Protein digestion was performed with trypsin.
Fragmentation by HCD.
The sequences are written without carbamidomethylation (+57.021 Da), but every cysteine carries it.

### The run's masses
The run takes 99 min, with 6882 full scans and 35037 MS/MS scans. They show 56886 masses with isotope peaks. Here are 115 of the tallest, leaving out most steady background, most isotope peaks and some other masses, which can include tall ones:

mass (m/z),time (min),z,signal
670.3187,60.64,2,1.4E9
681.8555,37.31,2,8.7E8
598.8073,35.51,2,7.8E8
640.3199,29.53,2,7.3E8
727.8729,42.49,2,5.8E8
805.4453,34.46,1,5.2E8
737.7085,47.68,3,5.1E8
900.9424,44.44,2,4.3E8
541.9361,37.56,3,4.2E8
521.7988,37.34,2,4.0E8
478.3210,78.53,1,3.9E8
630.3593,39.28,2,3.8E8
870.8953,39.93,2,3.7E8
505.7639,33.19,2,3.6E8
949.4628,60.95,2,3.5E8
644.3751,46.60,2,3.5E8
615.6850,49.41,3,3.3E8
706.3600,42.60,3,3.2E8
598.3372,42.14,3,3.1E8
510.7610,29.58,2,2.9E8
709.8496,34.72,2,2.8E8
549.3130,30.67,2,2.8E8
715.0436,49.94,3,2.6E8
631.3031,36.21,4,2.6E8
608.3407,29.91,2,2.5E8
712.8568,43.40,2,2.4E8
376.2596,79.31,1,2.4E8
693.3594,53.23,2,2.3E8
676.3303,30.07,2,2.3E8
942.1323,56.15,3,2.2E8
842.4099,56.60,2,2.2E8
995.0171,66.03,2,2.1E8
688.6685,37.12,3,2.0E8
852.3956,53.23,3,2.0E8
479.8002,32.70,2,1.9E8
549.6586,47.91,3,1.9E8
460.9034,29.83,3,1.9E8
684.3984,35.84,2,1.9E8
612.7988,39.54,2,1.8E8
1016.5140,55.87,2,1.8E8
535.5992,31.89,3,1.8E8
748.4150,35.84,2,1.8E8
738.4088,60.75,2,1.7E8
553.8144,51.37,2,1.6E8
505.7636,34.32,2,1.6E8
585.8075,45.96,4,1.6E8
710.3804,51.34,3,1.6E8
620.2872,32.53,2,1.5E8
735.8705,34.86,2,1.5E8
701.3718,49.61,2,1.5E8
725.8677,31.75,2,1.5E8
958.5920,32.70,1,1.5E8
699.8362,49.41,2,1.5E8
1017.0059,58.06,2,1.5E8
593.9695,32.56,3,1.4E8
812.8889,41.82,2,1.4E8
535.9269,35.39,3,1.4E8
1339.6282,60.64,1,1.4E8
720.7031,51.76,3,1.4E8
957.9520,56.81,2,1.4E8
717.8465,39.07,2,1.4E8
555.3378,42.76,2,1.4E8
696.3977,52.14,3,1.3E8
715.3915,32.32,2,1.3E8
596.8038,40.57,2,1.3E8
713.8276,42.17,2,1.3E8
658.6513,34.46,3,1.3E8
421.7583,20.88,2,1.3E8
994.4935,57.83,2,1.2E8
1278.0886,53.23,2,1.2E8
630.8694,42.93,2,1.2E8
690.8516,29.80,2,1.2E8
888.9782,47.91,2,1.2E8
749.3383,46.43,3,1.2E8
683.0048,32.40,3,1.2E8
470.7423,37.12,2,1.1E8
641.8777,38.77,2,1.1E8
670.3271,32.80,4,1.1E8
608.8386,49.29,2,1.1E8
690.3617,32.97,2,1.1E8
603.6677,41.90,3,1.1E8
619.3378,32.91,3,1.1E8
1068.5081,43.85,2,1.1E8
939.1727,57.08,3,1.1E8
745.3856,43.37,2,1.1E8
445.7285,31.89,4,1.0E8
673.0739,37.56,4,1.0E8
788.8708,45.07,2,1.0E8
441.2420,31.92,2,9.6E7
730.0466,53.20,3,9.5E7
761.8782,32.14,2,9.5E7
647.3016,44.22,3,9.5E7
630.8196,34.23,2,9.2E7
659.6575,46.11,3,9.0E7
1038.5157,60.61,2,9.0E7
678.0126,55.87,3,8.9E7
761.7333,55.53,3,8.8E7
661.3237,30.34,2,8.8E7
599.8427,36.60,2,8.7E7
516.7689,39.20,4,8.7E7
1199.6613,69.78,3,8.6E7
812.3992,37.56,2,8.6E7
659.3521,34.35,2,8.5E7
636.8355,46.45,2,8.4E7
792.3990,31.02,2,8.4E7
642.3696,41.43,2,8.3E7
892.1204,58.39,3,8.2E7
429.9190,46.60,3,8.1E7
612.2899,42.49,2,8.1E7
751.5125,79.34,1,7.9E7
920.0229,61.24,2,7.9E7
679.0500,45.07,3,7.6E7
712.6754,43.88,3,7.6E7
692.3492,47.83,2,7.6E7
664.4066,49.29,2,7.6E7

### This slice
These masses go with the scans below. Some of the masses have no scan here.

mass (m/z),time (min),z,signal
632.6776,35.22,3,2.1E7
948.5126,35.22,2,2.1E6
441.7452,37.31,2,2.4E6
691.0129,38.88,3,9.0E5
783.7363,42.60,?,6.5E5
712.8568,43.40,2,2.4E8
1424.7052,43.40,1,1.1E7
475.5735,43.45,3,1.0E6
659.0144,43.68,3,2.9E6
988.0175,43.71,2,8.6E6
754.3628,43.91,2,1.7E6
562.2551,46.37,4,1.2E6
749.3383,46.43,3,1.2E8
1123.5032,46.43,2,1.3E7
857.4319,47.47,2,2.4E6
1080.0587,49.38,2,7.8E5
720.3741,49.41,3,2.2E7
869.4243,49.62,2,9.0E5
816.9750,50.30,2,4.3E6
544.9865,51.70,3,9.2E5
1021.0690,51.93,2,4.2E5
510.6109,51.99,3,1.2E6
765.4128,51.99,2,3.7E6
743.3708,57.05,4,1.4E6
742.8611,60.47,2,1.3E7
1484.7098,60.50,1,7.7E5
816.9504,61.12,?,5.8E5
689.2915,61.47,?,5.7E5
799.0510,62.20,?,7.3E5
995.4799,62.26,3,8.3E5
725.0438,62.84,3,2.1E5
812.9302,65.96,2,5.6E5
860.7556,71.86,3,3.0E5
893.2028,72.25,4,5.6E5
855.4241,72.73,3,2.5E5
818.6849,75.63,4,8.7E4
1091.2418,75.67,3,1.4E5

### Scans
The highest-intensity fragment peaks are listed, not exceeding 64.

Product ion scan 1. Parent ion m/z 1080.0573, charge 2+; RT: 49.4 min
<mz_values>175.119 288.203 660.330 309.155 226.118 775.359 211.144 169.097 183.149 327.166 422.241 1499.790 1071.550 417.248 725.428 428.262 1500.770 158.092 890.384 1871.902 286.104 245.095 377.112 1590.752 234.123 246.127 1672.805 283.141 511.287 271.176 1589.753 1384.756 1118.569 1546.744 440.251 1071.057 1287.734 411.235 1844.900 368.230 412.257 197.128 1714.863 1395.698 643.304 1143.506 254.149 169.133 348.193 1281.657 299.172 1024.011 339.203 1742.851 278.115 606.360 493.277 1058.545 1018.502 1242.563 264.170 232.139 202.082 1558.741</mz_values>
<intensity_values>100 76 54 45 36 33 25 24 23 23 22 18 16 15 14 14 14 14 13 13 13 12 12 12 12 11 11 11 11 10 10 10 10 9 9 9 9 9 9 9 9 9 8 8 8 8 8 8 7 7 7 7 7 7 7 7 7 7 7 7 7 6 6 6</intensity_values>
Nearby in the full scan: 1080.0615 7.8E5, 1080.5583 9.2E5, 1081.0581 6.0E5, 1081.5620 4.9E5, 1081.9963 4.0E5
Ranked matches:
1. LPAGTIAYLVNRDDNEELR (prob. 99%)
Fragment matches: 158.09 -> y1-NH3 | 169.10 -> internal-PA | 175.12 -> y1 | 183.15 -> a2 | 211.14 -> b2 | 226.12 -> internal-PAG | 264.17 -> b3-H2O | 271.18 -> y2-NH3 | 288.20 -> y2 | 327.17 -> internal-PAGT | 339.20 -> b4 | 348.19 -> internal-IAY | 412.26 -> a5 | 417.25 -> y3 | 422.24 -> b5-H2O | 440.25 -> b5 | 511.29 -> internal-PAGTIA | 606.36 -> b7-H2O | 643.30 -> y5-NH3 | 660.33 -> y5 | 775.36 -> y6 | 890.38 -> y7 | 1071.06 -> prec-H2O++ | 1071.55 -> prec-NH3++ | 1143.51 -> y9-NH3 | 1242.56 -> y10-NH3 | 1384.76 -> b13 | 1499.79 -> b14 | 1589.75 -> y13-NH3 | 1590.75 -> y13-NH3 13C | 1871.90 -> b17

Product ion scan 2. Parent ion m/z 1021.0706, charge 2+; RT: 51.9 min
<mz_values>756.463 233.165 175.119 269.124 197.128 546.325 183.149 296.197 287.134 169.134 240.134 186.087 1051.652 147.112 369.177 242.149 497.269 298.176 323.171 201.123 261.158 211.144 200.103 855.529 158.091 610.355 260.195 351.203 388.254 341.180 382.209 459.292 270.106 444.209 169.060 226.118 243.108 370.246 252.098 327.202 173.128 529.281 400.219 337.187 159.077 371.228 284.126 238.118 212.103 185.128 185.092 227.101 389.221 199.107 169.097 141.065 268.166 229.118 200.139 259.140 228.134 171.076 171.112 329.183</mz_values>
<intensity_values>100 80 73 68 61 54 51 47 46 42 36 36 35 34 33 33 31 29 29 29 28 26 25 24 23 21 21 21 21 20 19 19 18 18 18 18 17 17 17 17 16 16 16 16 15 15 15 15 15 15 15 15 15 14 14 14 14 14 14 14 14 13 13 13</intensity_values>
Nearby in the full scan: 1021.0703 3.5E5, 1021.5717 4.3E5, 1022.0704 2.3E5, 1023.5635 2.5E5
Ranked matches:
1. FIQGTVADSAPVVPISAQLK (prob. 99%)
Fragment matches: 147.11 -> y1 | 233.17 -> a2 | 260.20 -> y2 | 261.16 -> b2 | 268.17 -> internal-APV | 269.12 -> internal-QGT-H2O | 287.13 -> internal-QGT | 296.20 -> internal-PVV | 298.18 -> internal-PIS | 329.18 -> internal-GTVA | 370.25 -> y3-H2O | 371.23 -> y3-NH3 | 388.25 -> y3 | 389.22 -> b3 | 400.22 -> internal-IQGT | 459.29 -> y4 | 497.27 -> internal-PISAQ | 529.28 -> b5-H2O | 546.33 -> y5 | 610.36 -> internal-PISAQL | 756.46 -> y7 | 855.53 -> y8 | 1051.65 -> y10

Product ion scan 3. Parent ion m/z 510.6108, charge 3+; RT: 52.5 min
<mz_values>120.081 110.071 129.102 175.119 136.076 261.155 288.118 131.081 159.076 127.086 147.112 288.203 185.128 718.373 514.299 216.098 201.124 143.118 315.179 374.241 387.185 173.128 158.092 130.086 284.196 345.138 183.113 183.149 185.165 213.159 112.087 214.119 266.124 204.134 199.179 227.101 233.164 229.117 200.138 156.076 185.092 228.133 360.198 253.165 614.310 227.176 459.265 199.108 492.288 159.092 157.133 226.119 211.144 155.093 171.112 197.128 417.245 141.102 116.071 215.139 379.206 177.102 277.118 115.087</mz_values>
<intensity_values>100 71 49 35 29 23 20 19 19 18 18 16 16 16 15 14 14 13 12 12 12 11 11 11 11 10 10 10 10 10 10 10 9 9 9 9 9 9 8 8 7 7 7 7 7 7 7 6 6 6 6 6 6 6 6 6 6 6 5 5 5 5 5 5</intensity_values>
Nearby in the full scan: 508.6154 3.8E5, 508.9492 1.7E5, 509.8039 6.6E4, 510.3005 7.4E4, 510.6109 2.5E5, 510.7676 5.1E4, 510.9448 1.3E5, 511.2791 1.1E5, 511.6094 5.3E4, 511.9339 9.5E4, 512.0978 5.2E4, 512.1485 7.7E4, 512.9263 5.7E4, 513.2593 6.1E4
Ranked matches:
1. SAEVVNIVSQELGGK (prob. 99%)
Fragment matches: 129.10 -> y1-H2O | 130.09 -> y1-NH3 | 131.08 -> y3++ | 147.11 -> y1 | 159.08 -> b2 | 204.13 -> y2 | 261.16 -> y3 | 288.12 -> b3 | 374.24 -> y4 | 387.19 -> b4 | 614.31 -> y6-NH3 | 718.37 -> y7

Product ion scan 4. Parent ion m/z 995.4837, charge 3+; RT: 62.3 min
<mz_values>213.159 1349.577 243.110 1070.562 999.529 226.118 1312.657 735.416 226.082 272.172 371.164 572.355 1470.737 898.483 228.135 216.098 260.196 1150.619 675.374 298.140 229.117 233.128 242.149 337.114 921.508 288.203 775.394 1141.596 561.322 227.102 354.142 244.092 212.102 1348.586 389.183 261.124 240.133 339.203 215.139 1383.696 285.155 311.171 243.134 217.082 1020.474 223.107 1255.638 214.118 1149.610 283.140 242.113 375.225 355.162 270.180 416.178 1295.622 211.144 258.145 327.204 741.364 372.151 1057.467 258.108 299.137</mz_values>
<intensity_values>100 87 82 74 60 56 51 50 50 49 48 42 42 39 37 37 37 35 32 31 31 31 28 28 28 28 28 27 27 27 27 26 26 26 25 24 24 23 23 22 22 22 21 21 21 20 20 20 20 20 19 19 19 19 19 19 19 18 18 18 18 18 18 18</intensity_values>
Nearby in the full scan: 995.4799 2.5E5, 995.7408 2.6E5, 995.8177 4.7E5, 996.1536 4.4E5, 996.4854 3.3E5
Ranked matches:
1. IVVSESGWPSEGGTGASAGNAATYYGNLIR (prob. 90%)
Fragment matches: 213.16 -> b2 | 216.10 -> internal-GGT | 226.08 -> internal-EGG-H2O | 243.11 -> internal-AGN | 244.09 -> internal-EGG | 285.16 -> internal-GNL | 288.20 -> y2 | 572.36 -> y5 | 735.42 -> y6 | 898.48 -> y7 | 999.53 -> y8 | 1070.56 -> y9 | 1141.60 -> y10 | 1255.64 -> y11 | 1295.62 -> y12-NH3 | 1312.66 -> y12 | 1383.70 -> y13 | 1470.74 -> y14

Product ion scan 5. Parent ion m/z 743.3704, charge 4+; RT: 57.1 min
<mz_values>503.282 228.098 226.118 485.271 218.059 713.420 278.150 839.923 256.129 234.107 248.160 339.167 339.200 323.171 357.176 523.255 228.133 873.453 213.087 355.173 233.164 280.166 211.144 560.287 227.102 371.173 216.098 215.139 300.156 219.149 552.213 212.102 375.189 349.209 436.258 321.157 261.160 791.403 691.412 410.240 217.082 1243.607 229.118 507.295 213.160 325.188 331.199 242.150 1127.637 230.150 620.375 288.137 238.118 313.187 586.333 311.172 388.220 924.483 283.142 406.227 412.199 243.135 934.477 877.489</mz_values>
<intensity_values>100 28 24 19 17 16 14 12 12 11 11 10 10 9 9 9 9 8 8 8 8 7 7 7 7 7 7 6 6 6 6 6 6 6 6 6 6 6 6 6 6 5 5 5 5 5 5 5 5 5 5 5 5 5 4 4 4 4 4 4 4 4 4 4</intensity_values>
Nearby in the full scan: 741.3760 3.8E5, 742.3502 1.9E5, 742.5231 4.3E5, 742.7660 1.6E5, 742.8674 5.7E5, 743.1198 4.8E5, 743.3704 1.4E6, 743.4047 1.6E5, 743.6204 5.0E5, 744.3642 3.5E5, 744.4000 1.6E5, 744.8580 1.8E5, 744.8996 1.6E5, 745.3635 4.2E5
Ranked matches:
1. GCTPPQLALAWLHHQGNDVCPIPGTTK via the M+2 peak (prob. 85%)
Fragment matches: 218.06 -> b2 | 230.15 -> y2-H2O | 238.12 -> internal-PGT-H2O | 248.16 -> y2 | 256.13 -> internal-PGT | 313.19 -> internal-QLA | 323.17 -> internal-PPQ | 331.20 -> y3-H2O | 339.20 -> internal-PQL | 349.21 -> y3 | 357.18 -> internal-PGTT | 371.17 -> internal-CPI | 388.22 -> y4-H2O | 406.23 -> y4 | 410.24 -> internal-PQLA | 436.26 -> internal-PPQL | 485.27 -> y5-H2O | 503.28 -> y5 | 507.30 -> internal-PPQLA | 620.38 -> internal-PPQLAL | 713.42 -> y7 | 873.45 -> y8

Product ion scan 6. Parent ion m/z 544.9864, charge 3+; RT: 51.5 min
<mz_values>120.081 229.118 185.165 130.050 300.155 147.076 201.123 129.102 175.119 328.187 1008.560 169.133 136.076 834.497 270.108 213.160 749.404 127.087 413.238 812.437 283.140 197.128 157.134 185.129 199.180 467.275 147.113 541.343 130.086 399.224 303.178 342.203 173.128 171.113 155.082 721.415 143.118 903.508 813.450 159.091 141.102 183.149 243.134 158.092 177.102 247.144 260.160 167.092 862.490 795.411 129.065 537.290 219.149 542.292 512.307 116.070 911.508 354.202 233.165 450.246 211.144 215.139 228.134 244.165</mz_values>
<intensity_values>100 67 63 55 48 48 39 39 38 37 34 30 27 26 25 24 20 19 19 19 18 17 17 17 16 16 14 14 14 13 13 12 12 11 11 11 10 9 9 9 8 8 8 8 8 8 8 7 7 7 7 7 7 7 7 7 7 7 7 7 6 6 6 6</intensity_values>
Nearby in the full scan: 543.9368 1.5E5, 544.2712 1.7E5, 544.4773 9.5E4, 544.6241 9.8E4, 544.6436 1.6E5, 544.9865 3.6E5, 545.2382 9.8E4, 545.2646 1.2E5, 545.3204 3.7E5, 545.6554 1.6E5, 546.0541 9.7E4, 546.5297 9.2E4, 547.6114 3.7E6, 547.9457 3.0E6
Ranked matches:
1. VLDLAIPVNRPGQLQ (prob. 30%)
2. VLDLAIPVNRPGQIQ (prob. 30%)
3. VLDLALPVNRPGQLQ (prob. 30%)
The I/L forms fit the peaks equally well.
Fragment matches (top candidate): 129.07 -> y1-H2O | 130.05 -> y1-NH3 | 147.08 -> y1 | 185.17 -> a2 | 213.16 -> b2 | 243.13 -> y2-NH3 | 260.16 -> y2 | 283.14 -> internal-PGQ | 300.16 -> internal-DLA | 328.19 -> b3 | 342.20 -> internal-LDL | 413.24 -> internal-LDLA | 467.28 -> internal-PVNR | 512.31 -> b5 | 542.29 -> y5 | 795.41 -> y7-NH3 | 812.44 -> y7 | 911.51 -> y8 | 1008.56 -> y9

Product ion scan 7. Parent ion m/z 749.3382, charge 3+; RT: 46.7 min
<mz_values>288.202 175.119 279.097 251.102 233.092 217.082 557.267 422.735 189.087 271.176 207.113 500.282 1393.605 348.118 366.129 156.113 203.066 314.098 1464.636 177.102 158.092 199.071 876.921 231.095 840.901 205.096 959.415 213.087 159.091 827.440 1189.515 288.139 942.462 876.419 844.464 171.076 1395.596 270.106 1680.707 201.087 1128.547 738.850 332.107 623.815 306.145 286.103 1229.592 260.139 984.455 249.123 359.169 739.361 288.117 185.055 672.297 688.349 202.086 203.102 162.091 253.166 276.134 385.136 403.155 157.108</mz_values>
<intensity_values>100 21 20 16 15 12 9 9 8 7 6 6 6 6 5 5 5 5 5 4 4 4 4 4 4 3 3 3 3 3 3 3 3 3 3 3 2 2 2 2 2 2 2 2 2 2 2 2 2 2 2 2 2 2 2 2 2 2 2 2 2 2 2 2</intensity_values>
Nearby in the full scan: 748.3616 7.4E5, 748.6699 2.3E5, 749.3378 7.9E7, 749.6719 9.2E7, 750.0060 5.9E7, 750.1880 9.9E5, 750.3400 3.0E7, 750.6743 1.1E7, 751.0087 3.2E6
Ranked matches:
1. YDSEAGFTETWDSTRPDLR (prob. 99%)
Fragment matches: 157.11 -> y1-H2O | 158.09 -> y1-NH3 | 159.09 -> Imm-W | 171.08 -> internal-ST-H2O | 175.12 -> y1 | 177.10 -> internal-GF-CO | 185.06 -> internal-DS-H2O | 189.09 -> internal-ST | 199.07 -> internal-SE-H2O | 201.09 -> internal-EA | 203.07 -> internal-DS | 203.10 -> internal-TE-CO | 205.10 -> internal-GF | 213.09 -> internal-PD | 217.08 -> internal-SE | 231.10 -> internal-TE | 249.12 -> internal-FT | 251.10 -> a2 | 270.11 -> internal-SEA-H2O | 271.18 -> y2-NH3 | 276.13 -> internal-AGF | 279.10 -> b2 | 288.12 -> internal-SEA | 288.20 -> y2 | 306.15 -> internal-GFT | 314.10 -> internal-DSE-H2O | 332.11 -> internal-DSE | 348.12 -> b3-H2O | 366.13 -> b3 | 422.74 -> y7++ | 500.28 -> y4 | 623.82 -> y10++ | 738.85 -> y12++ | 827.44 -> y7-NH3 | 840.90 -> y14++ | 844.46 -> y7 | 876.42 -> y15++ | 876.92 -> y15++ 13C | 942.46 -> y8-NH3 | 984.46 -> y17++ | 1128.55 -> y9-NH3 | 1229.59 -> y10-NH3

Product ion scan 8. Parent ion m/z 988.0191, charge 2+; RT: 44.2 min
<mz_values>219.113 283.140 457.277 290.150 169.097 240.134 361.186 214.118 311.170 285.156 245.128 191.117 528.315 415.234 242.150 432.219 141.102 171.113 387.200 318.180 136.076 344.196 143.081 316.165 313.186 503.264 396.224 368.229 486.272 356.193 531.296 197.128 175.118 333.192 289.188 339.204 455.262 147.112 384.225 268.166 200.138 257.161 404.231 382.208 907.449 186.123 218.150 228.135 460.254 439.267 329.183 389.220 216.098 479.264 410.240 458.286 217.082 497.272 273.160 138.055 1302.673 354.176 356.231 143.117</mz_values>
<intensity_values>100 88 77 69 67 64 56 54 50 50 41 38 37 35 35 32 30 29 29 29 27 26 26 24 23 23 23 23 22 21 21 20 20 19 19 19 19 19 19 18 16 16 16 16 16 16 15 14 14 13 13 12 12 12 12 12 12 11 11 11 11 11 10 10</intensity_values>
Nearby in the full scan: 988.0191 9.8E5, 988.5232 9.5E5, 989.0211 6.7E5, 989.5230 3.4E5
Ranked matches:
1. FAVAAAAAPANITYDAPAAAK (prob. 99%)
Fragment matches: 136.08 -> Imm-Y | 147.11 -> y1 | 191.12 -> a2 | 200.14 -> y2-H2O | 214.12 -> internal-AAA | 218.15 -> y2 | 219.11 -> b2 | 240.13 -> internal-AAP | 242.15 -> internal-AVA | 283.14 -> internal-PAN | 285.16 -> internal-AAAA | 289.19 -> y3 | 311.17 -> internal-AAAP | 313.19 -> internal-AVAA | 318.18 -> b3 | 329.18 -> internal-NIT | 354.18 -> internal-APAN | 389.22 -> b4 | 396.22 -> internal-PANI | 457.28 -> y5 | 460.25 -> b5 | 497.27 -> internal-PANIT | 528.32 -> y6 | 531.30 -> b6 | 907.45 -> y9 | 1302.67 -> y13

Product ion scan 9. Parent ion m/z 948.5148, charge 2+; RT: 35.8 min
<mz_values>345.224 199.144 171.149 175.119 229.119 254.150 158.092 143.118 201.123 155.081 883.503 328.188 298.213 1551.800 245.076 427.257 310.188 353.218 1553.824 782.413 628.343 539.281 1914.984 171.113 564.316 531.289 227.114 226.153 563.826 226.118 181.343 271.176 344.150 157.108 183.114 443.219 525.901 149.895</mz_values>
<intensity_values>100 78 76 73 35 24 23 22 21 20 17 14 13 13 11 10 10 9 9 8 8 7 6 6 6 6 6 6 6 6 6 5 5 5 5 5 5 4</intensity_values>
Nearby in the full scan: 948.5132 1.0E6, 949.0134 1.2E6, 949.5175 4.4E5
Ranked matches:
1. VVVEVDESRPGVVADGLR (prob. 99%)
Fragment matches: 143.12 -> internal-VA-CO | 155.08 -> internal-PG | 157.11 -> y1-H2O | 158.09 -> y1-NH3 | 171.11 -> internal-VA | 171.15 -> a2 | 175.12 -> y1 | 199.14 -> b2 | 201.12 -> internal-VE-CO | 229.12 -> internal-VE | 245.08 -> internal-DE | 254.15 -> internal-PGV | 271.18 -> y2-NH3 | 298.21 -> b3 | 328.19 -> internal-VVE | 345.22 -> y3 | 353.22 -> internal-PGVV | 427.26 -> b4 | 531.29 -> y5 | 539.28 -> internal-PGVVAD | 563.83 -> y11++ | 628.34 -> y12++ | 883.50 -> y9 | 1551.80 -> b15

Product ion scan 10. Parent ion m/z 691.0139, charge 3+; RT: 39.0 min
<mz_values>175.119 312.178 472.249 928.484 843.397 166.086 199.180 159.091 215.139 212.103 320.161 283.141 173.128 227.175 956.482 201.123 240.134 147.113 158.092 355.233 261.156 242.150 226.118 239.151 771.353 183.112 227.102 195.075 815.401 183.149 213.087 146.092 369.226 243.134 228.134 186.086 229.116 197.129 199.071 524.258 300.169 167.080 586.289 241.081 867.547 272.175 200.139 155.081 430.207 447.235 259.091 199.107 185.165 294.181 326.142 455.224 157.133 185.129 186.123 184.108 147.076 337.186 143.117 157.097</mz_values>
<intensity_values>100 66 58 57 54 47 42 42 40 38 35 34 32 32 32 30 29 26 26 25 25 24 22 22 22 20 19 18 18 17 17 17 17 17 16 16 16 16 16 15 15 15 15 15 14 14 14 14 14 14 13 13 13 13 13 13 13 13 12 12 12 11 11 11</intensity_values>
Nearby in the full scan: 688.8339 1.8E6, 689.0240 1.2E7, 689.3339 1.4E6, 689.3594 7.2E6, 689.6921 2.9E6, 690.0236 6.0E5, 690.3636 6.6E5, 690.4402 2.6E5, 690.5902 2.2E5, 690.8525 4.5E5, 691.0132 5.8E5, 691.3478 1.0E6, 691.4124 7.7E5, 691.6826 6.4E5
Ranked matches:
1. NRIESEGGLIETWNPNNK (prob. 60%)
Fragment matches: 147.11 -> y1 | 159.09 -> Imm-W | 184.11 -> b3-NH3++ | 261.16 -> y2 | 455.22 -> y4-NH3 | 472.25 -> y4 | 586.29 -> y5 | 815.40 -> a8 | 843.40 -> b8 | 928.48 -> a9 | 956.48 -> b9

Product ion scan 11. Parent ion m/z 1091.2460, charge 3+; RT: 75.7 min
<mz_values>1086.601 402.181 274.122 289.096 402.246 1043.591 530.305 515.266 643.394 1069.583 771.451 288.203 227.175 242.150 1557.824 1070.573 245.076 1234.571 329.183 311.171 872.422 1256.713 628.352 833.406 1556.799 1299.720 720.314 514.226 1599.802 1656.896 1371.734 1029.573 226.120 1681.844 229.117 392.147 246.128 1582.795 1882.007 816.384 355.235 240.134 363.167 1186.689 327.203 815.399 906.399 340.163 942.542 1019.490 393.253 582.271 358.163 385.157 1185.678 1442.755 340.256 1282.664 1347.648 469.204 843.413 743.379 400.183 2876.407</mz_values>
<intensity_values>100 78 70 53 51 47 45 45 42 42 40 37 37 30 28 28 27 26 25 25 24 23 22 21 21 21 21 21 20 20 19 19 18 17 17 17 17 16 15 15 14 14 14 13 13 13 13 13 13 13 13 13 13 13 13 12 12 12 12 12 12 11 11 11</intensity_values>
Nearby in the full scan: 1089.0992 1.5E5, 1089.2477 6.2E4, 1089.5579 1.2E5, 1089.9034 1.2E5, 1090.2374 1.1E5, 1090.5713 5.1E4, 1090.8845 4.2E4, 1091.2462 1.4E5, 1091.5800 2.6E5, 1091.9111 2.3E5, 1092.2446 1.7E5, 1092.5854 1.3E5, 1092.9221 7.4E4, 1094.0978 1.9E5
Ranked matches:
1. LCQLLDEFSQILIVNADNVGSK[+43.0058]QLQNIR (prob. 90%)
Fragment matches: 227.18 -> internal-LL | 229.12 -> internal-LD | 242.15 -> internal-QL | 245.08 -> internal-DE | 246.13 -> a2 | 274.12 -> b2 | 288.20 -> y2 | 289.10 -> internal-CQ | 311.17 -> internal-SQI-H2O | 327.20 -> internal-IVN | 329.18 -> internal-SQI | 355.24 -> internal-QLL | 358.16 -> internal-LDE | 363.17 -> internal-FSQ | 385.16 -> b3-NH3 | 392.15 -> internal-DEF | 400.18 -> internal-VNAD | 402.18 -> b3 | 402.25 -> y3 | 515.27 -> b4 | 530.31 -> y4 | 628.35 -> b5 | 643.39 -> y5 | 743.38 -> b6 | 771.45 -> y6 | 872.42 -> b7 | 942.54 -> y7 | 1019.49 -> b8 | 1029.57 -> y8 | 1069.58 -> y9-NH3 | 1086.60 -> y9 | 1185.68 -> y10 | 1186.69 -> y10 13C | 1234.57 -> b10 | 1282.66 -> y11-NH3 | 1299.72 -> y11 | 1347.65 -> b11 | 1371.73 -> b24++ | 1442.76 -> b12-H2O | 1556.80 -> b13-NH3 | 1582.80 -> y14-NH3 | 1599.80 -> y14 | 1681.84 -> y15-NH3

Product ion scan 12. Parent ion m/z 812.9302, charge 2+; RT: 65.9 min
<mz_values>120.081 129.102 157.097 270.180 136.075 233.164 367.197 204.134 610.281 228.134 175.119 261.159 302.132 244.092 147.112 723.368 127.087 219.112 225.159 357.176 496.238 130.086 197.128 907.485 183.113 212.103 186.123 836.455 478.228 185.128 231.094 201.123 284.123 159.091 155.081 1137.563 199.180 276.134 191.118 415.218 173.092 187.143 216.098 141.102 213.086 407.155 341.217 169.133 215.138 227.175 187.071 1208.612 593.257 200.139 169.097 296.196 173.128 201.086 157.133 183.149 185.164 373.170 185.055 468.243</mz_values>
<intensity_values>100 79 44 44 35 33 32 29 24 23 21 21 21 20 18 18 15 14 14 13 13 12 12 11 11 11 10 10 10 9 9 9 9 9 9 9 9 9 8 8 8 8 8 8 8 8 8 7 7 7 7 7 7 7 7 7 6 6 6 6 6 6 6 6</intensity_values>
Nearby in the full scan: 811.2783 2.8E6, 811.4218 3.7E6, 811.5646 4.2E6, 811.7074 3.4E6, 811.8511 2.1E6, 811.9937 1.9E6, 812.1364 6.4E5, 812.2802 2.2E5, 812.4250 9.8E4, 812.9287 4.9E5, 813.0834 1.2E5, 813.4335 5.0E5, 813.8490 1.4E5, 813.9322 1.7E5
Ranked matches:
1. GVLFATEALLNEYGK (prob. 99%)
Fragment matches: 120.08 -> Imm-F | 129.10 -> a2 | 130.09 -> y1-NH3 | 136.08 -> Imm-Y | 147.11 -> y1 | 155.08 -> internal-AT-H2O | 157.10 -> b2 | 157.13 -> internal-AL-CO | 173.09 -> internal-AT | 185.13 -> internal-AL | 186.12 -> y2-H2O | 191.12 -> internal-FA-CO | 199.18 -> internal-LL-CO | 200.14 -> internal-LN-CO | 201.09 -> internal-EA | 204.13 -> y2 | 216.10 -> internal-NE-CO | 219.11 -> internal-FA | 227.18 -> internal-LL | 228.13 -> internal-LN | 233.16 -> internal-LF-CO | 244.09 -> internal-NE | 261.16 -> internal-LF | 270.18 -> b3 | 284.12 -> internal-ATE-H2O | 302.13 -> internal-ATE | 341.22 -> internal-LLN | 357.18 -> internal-LNE | 367.20 -> y3 | 373.17 -> internal-ATEA | 407.16 -> internal-NEY | 415.22 -> internal-TEAL | 478.23 -> y4-H2O | 496.24 -> y4 | 593.26 -> y5-NH3 | 610.28 -> y5 | 723.37 -> y6 | 836.46 -> y7 | 907.49 -> y8 | 1208.61 -> y11

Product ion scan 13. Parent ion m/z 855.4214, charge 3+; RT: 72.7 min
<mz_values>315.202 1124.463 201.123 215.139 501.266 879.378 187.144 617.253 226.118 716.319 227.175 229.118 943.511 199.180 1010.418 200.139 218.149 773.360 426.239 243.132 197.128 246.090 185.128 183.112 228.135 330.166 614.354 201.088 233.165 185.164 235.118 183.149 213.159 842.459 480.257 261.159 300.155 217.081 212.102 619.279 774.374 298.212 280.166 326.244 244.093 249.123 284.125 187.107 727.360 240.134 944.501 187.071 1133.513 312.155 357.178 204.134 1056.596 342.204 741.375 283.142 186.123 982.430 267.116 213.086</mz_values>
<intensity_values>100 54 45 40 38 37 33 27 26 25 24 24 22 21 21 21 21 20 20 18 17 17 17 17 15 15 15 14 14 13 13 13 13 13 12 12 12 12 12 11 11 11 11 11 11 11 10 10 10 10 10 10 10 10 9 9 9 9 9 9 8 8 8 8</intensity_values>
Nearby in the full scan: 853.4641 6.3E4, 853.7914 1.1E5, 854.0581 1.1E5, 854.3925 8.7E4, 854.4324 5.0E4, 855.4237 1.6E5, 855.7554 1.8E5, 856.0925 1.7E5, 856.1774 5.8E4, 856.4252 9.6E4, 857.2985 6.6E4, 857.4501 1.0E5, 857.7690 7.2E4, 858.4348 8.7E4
Ranked matches:
1. TDREDVYMNIEAALTDLIGEPAK (prob. 99%)
Fragment matches: 185.13 -> internal-AL | 187.07 -> internal-GE | 187.14 -> internal-LT-CO | 197.13 -> internal-LT-H2O | 199.18 -> internal-LI-CO | 200.14 -> y2-H2O | 201.09 -> internal-EA | 201.12 -> y2-NH3 | 215.14 -> internal-LT | 217.08 -> b2 | 218.15 -> y2 | 227.18 -> internal-LI | 228.14 -> internal-NI | 229.12 -> internal-DL | 243.13 -> internal-IE | 246.09 -> internal-MN | 284.13 -> internal-GEP | 300.16 -> internal-IGE | 312.16 -> internal-LTD-H2O | 315.20 -> y3 | 330.17 -> internal-LTD | 342.20 -> internal-DLI | 357.18 -> internal-NIE | 501.27 -> y5 | 614.35 -> y6 | 617.25 -> b5 | 619.28 -> b10++ | 716.32 -> b6 | 842.46 -> y8 | 879.38 -> b7 | 943.51 -> y9 | 982.43 -> a8 | 1010.42 -> b8 | 1056.60 -> y10 | 1124.46 -> b9

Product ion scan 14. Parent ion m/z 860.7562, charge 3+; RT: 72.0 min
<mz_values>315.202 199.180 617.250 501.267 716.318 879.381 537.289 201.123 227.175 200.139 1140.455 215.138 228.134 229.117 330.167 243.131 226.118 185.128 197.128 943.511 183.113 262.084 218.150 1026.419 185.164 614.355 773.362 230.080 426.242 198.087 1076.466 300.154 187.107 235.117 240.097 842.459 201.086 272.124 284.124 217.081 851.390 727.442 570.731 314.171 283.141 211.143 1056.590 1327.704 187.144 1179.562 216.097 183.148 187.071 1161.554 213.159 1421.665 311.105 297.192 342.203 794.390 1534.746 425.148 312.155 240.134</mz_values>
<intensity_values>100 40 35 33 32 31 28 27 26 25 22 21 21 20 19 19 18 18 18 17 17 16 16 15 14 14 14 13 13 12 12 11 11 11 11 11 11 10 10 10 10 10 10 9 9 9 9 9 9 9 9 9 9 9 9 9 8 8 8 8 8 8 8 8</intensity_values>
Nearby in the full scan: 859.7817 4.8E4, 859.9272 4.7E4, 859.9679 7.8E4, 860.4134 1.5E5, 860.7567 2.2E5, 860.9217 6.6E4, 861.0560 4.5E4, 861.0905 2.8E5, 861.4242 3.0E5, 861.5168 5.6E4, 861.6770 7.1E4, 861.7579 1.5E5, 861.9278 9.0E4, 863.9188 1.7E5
Compared with scan 13, the neutral mass is about 16.00 Da heavier. Shared peaks include that scan's b7, y2, y3, y5, y6, y8, y9 and y10. Moved by the same mass: that scan's b8 to 1026.42, b9 to 1140.46.
Ranked matches:
1. TDREDVYM[+15.9949]NIEAALTDLIGEPAK (prob. 99%)
Fragment matches: 200.14 -> y2-H2O | 201.12 -> y2-NH3 | 217.08 -> b2 | 218.15 -> y2 | 272.12 -> internal-EAA | 284.12 -> internal-GEP | 297.19 -> y3-H2O | 300.15 -> internal-IGE | 312.16 -> internal-LTD-H2O | 314.17 -> internal-IEA | 315.20 -> y3 | 330.17 -> internal-LTD | 342.20 -> internal-DLI | 425.15 -> internal-YM[+15.9949]N | 501.27 -> y5 | 570.73 -> b9++ | 614.36 -> y6 | 617.25 -> b5 | 716.32 -> b6 | 842.46 -> y8 | 851.39 -> a7 | 879.38 -> b7 | 943.51 -> y9 | 1026.42 -> b8 | 1056.59 -> y10 | 1076.47 -> b9-CH4SO | 1140.46 -> b9 | 1327.70 -> y13

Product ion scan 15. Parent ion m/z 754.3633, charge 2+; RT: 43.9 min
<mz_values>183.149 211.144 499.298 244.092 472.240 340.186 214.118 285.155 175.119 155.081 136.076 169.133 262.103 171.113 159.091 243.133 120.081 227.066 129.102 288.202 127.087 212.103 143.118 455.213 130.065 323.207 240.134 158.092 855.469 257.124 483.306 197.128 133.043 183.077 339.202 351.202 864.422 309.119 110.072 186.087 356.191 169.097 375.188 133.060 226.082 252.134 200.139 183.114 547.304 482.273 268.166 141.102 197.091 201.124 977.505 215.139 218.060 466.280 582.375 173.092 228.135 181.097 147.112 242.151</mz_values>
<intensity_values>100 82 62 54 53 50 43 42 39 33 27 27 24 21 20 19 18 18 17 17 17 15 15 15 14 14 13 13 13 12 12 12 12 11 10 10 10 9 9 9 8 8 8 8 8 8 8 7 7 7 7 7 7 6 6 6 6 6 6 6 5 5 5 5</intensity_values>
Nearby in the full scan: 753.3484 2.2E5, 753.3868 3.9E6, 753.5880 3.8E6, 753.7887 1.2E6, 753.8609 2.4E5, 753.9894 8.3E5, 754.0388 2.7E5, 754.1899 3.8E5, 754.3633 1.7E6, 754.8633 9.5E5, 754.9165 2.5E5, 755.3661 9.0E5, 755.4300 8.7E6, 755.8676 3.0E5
Ranked matches:
1. EAGCLLSYDPNLR (prob. 90%)
Fragment matches: 133.04 -> Imm-C(cam) | 136.08 -> Imm-Y | 158.09 -> y1-NH3 | 173.09 -> a2 | 175.12 -> y1 | 183.08 -> b2-H2O | 288.20 -> y2 | 482.27 -> y4-NH3 | 499.30 -> y4 | 864.42 -> y7 | 977.51 -> y8

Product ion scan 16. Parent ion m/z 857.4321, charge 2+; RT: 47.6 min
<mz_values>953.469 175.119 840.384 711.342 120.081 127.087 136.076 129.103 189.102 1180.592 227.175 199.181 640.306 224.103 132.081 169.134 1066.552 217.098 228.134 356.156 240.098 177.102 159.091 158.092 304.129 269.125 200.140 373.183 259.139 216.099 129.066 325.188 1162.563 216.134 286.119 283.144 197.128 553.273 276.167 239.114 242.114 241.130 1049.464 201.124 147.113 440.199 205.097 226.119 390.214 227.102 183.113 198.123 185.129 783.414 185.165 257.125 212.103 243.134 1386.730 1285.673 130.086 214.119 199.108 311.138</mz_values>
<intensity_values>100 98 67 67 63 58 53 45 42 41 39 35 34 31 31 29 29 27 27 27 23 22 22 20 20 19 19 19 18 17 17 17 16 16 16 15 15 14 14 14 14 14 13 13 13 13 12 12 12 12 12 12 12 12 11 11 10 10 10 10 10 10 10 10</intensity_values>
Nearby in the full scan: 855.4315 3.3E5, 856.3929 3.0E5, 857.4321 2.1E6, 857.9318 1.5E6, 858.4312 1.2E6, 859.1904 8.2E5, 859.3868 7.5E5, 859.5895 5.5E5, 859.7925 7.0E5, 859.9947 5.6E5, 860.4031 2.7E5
Ranked matches:
1. PVQQVIAEMTNGGVDR (prob. 45%)
Fragment matches: 158.09 -> y1-NH3 | 169.13 -> a2 | 175.12 -> y1 | 197.13 -> b2 | 325.19 -> b3 | 1049.46 -> y10 | 1162.56 -> y11

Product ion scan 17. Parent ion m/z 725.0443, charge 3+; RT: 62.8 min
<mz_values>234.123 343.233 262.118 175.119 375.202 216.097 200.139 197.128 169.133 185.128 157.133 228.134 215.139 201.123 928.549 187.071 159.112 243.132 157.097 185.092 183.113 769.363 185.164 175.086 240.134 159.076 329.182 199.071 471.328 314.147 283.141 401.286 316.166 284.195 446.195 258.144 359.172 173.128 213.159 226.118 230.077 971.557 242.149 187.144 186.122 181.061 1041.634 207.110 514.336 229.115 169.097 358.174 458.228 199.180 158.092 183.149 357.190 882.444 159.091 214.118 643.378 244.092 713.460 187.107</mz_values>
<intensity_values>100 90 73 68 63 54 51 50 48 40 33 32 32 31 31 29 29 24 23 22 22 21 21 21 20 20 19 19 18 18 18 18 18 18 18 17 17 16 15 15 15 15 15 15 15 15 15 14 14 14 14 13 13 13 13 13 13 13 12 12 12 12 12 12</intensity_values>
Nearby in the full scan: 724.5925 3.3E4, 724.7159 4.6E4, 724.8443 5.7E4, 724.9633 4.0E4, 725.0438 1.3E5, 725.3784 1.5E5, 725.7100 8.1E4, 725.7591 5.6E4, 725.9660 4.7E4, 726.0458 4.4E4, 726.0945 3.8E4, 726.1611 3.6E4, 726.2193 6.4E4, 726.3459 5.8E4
Ranked matches: unknown

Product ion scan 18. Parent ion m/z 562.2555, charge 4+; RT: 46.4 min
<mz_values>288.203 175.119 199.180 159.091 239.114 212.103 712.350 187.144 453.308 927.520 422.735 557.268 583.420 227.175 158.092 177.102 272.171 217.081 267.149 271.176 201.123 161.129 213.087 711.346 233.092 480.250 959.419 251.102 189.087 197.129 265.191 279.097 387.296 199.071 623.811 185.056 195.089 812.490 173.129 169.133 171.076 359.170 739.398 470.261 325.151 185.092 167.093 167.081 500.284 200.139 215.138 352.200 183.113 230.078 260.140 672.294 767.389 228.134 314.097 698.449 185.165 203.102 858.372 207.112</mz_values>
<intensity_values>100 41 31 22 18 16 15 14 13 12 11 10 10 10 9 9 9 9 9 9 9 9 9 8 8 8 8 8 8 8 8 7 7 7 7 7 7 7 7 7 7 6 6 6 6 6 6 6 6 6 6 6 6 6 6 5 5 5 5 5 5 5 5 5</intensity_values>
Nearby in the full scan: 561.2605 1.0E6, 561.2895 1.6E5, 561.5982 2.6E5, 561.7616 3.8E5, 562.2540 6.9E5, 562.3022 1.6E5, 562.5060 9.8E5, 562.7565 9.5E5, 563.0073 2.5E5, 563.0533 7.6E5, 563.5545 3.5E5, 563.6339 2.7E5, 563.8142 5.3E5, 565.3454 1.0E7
Same neutral mass as scan 7, at another charge and at about the same time. Shared peaks include that scan's b2, y1, y2, y4, y7++ and y10++.
Ranked matches:
1. YDSEAGFTETWDSTRPDLR (prob. 90%)
Fragment matches: 158.09 -> y1-NH3 | 159.09 -> Imm-W | 175.12 -> y1 | 251.10 -> a2 | 271.18 -> y2-NH3 | 279.10 -> b2 | 288.20 -> y2 | 422.74 -> y7++ | 480.25 -> y8++ | 500.28 -> y4 | 623.81 -> y10++

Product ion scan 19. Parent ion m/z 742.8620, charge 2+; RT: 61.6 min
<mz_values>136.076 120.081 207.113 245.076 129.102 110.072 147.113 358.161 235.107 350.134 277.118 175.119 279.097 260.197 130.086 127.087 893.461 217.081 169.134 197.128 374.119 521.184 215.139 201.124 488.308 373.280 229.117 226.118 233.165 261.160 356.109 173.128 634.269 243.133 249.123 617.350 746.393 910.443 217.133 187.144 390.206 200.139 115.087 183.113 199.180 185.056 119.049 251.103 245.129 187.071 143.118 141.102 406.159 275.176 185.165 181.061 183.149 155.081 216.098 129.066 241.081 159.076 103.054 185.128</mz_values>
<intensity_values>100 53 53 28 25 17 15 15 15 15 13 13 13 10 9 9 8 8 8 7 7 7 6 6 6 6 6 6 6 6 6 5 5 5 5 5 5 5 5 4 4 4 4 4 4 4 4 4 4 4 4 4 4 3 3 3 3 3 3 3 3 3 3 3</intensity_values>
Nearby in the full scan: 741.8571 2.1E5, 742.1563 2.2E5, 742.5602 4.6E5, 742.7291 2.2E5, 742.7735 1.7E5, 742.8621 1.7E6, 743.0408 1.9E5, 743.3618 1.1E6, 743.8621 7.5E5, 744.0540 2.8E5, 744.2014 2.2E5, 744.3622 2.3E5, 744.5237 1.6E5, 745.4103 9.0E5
Ranked matches:
1. AYDELFEEDLLK (prob. 99%)
Fragment matches: 120.08 -> Imm-F | 129.10 -> y1-H2O | 130.09 -> y1-NH3 | 136.08 -> Imm-Y | 147.11 -> y1 | 201.12 -> internal-DL-CO | 207.11 -> a2 | 215.14 -> internal-EL-CO | 217.08 -> internal-DE-CO | 229.12 -> internal-DL | 233.17 -> internal-LF-CO | 235.11 -> b2 | 243.13 -> internal-EL | 245.08 -> internal-DE | 249.12 -> internal-FE-CO | 251.10 -> internal-YD-CO | 260.20 -> y2 | 261.16 -> internal-LF | 277.12 -> internal-FE | 279.10 -> internal-YD | 350.13 -> b3 | 356.11 -> internal-EED-H2O | 358.16 -> internal-DEL | 373.28 -> y3 | 374.12 -> internal-EED | 406.16 -> internal-FEE | 488.31 -> y4 | 521.18 -> internal-FEED | 617.35 -> y5 | 746.39 -> y6 | 893.46 -> y7

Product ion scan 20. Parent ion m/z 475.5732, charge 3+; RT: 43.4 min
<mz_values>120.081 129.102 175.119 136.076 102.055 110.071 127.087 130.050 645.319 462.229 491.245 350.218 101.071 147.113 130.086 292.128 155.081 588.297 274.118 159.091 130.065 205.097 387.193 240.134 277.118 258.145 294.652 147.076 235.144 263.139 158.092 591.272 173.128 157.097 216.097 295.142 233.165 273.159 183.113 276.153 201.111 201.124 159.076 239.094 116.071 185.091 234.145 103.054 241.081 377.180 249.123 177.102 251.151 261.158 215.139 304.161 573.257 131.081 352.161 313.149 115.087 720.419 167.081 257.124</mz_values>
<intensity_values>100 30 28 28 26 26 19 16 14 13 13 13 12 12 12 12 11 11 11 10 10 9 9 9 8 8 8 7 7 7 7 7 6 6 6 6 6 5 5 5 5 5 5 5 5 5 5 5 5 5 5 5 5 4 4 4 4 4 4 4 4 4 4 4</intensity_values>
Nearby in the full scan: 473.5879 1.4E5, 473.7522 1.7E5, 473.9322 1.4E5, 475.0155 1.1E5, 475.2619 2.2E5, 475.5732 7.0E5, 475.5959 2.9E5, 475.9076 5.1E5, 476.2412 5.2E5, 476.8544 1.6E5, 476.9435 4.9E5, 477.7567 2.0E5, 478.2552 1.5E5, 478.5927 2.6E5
Ranked matches:
1. FGSLFEVGPSQEK (prob. 99%)
Fragment matches: 101.07 -> Imm-Q | 102.06 -> Imm-E | 120.08 -> Imm-F | 129.10 -> y1-H2O | 130.09 -> y1-NH3 | 147.11 -> y1 | 177.10 -> a2 | 205.10 -> b2 | 258.15 -> y2-H2O | 274.12 -> b3-H2O | 276.15 -> y2 | 292.13 -> b3 | 294.65 -> y5++ | 295.14 -> internal-PSQ-H2O | 313.15 -> internal-PSQ | 491.25 -> y4 | 588.30 -> y5 | 645.32 -> y6
Probably co-isolated: LVHLWALESAER (3+), giving 175.12 -> y1 | 304.16 -> y2 | 350.22 -> b3 | 462.23 -> y4 | 591.27 -> y5 | 720.42 -> b6

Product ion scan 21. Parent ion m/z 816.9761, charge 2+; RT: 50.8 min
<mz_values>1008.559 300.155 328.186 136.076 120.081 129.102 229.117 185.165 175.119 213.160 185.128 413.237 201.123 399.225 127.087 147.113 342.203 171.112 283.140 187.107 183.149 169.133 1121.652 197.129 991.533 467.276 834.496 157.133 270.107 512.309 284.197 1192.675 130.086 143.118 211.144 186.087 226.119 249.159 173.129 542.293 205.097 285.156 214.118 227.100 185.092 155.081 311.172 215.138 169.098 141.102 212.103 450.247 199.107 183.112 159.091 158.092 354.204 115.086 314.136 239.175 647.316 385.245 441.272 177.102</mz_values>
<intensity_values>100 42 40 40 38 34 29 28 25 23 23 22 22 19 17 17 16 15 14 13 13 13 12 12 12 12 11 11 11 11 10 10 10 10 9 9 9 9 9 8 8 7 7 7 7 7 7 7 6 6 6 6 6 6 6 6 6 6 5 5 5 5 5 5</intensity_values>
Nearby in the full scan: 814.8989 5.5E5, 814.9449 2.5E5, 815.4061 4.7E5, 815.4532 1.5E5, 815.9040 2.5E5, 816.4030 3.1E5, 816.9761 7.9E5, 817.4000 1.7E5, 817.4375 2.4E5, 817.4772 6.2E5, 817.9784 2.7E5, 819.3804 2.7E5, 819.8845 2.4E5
Ranked matches:
1. VLDLAIPVNRPGQLQ (prob. 30%)
2. VLDLAIPVNRPGQIQ (prob. 30%)
3. VLDLALPVNRPGQLQ (prob. 30%)
The I/L forms fit the peaks equally well.
Fragment matches (top candidate): 185.17 -> a2 | 213.16 -> b2 | 283.14 -> internal-PGQ | 300.16 -> internal-DLA | 311.17 -> internal-PVN | 328.19 -> b3 | 342.20 -> internal-LDL | 413.24 -> internal-LDLA | 441.27 -> b4 | 467.28 -> internal-PVNR | 512.31 -> b5 | 542.29 -> y5 | 991.53 -> y9-NH3 | 1008.56 -> y9 | 1121.65 -> y10 | 1192.68 -> y11

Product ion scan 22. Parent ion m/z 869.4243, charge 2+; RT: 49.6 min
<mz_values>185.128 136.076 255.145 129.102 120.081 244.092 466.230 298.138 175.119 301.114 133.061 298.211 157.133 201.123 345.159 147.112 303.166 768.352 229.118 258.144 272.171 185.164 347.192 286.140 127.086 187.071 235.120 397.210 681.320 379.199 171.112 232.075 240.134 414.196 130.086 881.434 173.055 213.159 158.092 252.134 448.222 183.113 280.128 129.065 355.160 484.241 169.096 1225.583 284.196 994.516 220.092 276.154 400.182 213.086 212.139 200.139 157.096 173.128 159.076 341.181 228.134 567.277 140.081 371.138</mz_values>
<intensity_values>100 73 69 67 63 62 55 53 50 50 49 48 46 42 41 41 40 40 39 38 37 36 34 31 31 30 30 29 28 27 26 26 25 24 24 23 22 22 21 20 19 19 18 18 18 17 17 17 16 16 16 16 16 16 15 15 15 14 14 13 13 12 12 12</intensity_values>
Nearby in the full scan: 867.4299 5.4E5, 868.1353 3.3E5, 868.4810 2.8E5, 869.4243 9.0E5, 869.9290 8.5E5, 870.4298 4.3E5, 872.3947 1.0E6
Ranked matches:
1. IGDQVCALLSGGGYAEK (prob. 99%)
Fragment matches: 129.10 -> y1-H2O | 130.09 -> y1-NH3 | 136.08 -> Imm-Y | 147.11 -> y1 | 171.11 -> b2 | 258.14 -> a3 | 276.15 -> y2 | 286.14 -> b3 | 298.21 -> internal-ALL | 301.11 -> internal-GDQ | 345.16 -> internal-CAL | 347.19 -> y3 | 400.18 -> internal-GDQV | 414.20 -> b4 | 567.28 -> y5 | 681.32 -> y7 | 768.35 -> y8 | 881.43 -> y9 | 994.52 -> y10 | 1225.58 -> y12

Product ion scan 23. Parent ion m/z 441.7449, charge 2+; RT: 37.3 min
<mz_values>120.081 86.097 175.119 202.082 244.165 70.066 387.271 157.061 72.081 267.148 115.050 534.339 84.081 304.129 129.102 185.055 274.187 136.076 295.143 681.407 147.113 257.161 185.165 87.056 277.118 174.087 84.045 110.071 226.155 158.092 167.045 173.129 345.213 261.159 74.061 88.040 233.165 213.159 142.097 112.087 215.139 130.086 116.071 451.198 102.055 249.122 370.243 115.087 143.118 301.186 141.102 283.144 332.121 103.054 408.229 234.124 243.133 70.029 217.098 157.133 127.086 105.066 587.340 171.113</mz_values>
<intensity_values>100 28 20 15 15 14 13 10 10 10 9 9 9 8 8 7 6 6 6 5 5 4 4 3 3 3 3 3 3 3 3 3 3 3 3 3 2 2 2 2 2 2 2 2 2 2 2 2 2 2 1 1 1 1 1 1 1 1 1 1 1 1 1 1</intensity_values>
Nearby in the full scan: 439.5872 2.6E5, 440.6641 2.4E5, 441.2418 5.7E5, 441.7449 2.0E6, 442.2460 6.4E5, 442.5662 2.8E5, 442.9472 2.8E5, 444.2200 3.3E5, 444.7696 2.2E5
Ranked matches:
1. SNFFLVR (prob. 99%)
Fragment matches: 72.08 -> Imm-V | 86.10 -> Imm-L/I | 87.06 -> Imm-N | 112.09 -> Imm-R-NH3 | 120.08 -> Imm-F | 158.09 -> y1-NH3 | 174.09 -> a2 | 175.12 -> y1 | 185.06 -> b2-NH3 | 185.17 -> internal-LV-CO | 202.08 -> b2 | 213.16 -> internal-LV | 233.17 -> internal-FL-CO | 257.16 -> y2-NH3 | 261.16 -> internal-FL | 267.15 -> internal-FF-CO | 274.19 -> y2 | 295.14 -> internal-FF | 332.12 -> b3-NH3 | 370.24 -> y3-NH3 | 387.27 -> y3 | 408.23 -> internal-FFL | 534.34 -> y4 | 681.41 -> y5

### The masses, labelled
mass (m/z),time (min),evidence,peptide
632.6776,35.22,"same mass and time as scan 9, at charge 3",VVVEVDESRPGVVADGLR
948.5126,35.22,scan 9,VVVEVDESRPGVVADGLR
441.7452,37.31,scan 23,SNFFLVR
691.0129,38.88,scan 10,NRIESEGGLIETWNPNNK (uncertain)
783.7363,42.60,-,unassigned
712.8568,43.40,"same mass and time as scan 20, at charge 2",FGSLFEVGPSQEK
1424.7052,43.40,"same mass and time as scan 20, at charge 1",FGSLFEVGPSQEK
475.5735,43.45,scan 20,FGSLFEVGPSQEK
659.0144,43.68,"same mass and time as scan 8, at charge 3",FAVAAAAAPANITYDAPAAAK
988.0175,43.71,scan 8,FAVAAAAAPANITYDAPAAAK
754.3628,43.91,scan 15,EAGCLLSYDPNLR
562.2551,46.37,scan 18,YDSEAGFTETWDSTRPDLR
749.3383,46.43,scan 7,YDSEAGFTETWDSTRPDLR
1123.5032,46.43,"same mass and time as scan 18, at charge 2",YDSEAGFTETWDSTRPDLR
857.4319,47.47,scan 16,PVQQVIAEMTNGGVDR (only a guess)
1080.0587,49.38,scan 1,LPAGTIAYLVNRDDNEELR
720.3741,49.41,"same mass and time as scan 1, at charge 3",LPAGTIAYLVNRDDNEELR
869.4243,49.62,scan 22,IGDQVCALLSGGGYAEK
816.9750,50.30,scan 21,VLDLAIPVNRPGQLQ (I or L uncertain)
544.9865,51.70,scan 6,VLDLAIPVNRPGQLQ (I or L uncertain)
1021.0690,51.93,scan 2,FIQGTVADSAPVVPISAQLK
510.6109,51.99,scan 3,SAEVVNIVSQELGGK
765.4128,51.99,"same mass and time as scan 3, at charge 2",SAEVVNIVSQELGGK
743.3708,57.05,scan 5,GCTPPQLALAWLHHQGNDVCPIPGTTK via the M+2 peak
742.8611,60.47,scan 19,AYDELFEEDLLK
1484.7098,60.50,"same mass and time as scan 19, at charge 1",AYDELFEEDLLK
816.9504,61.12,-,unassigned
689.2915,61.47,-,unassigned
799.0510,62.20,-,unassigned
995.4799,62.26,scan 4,IVVSESGWPSEGGTGASAGNAATYYGNLIR
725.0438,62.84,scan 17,unassigned
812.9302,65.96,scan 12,GVLFATEALLNEYGK
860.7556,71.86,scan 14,TDREDVYM[+15.9949]NIEAALTDLIGEPAK
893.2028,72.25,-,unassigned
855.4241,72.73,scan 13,TDREDVYMNIEAALTDLIGEPAK
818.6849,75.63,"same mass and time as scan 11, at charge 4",LCQLLDEFSQILIVNADNVGSK[+43.0058]QLQNIR
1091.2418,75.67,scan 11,LCQLLDEFSQILIVNADNVGSK[+43.0058]QLQNIR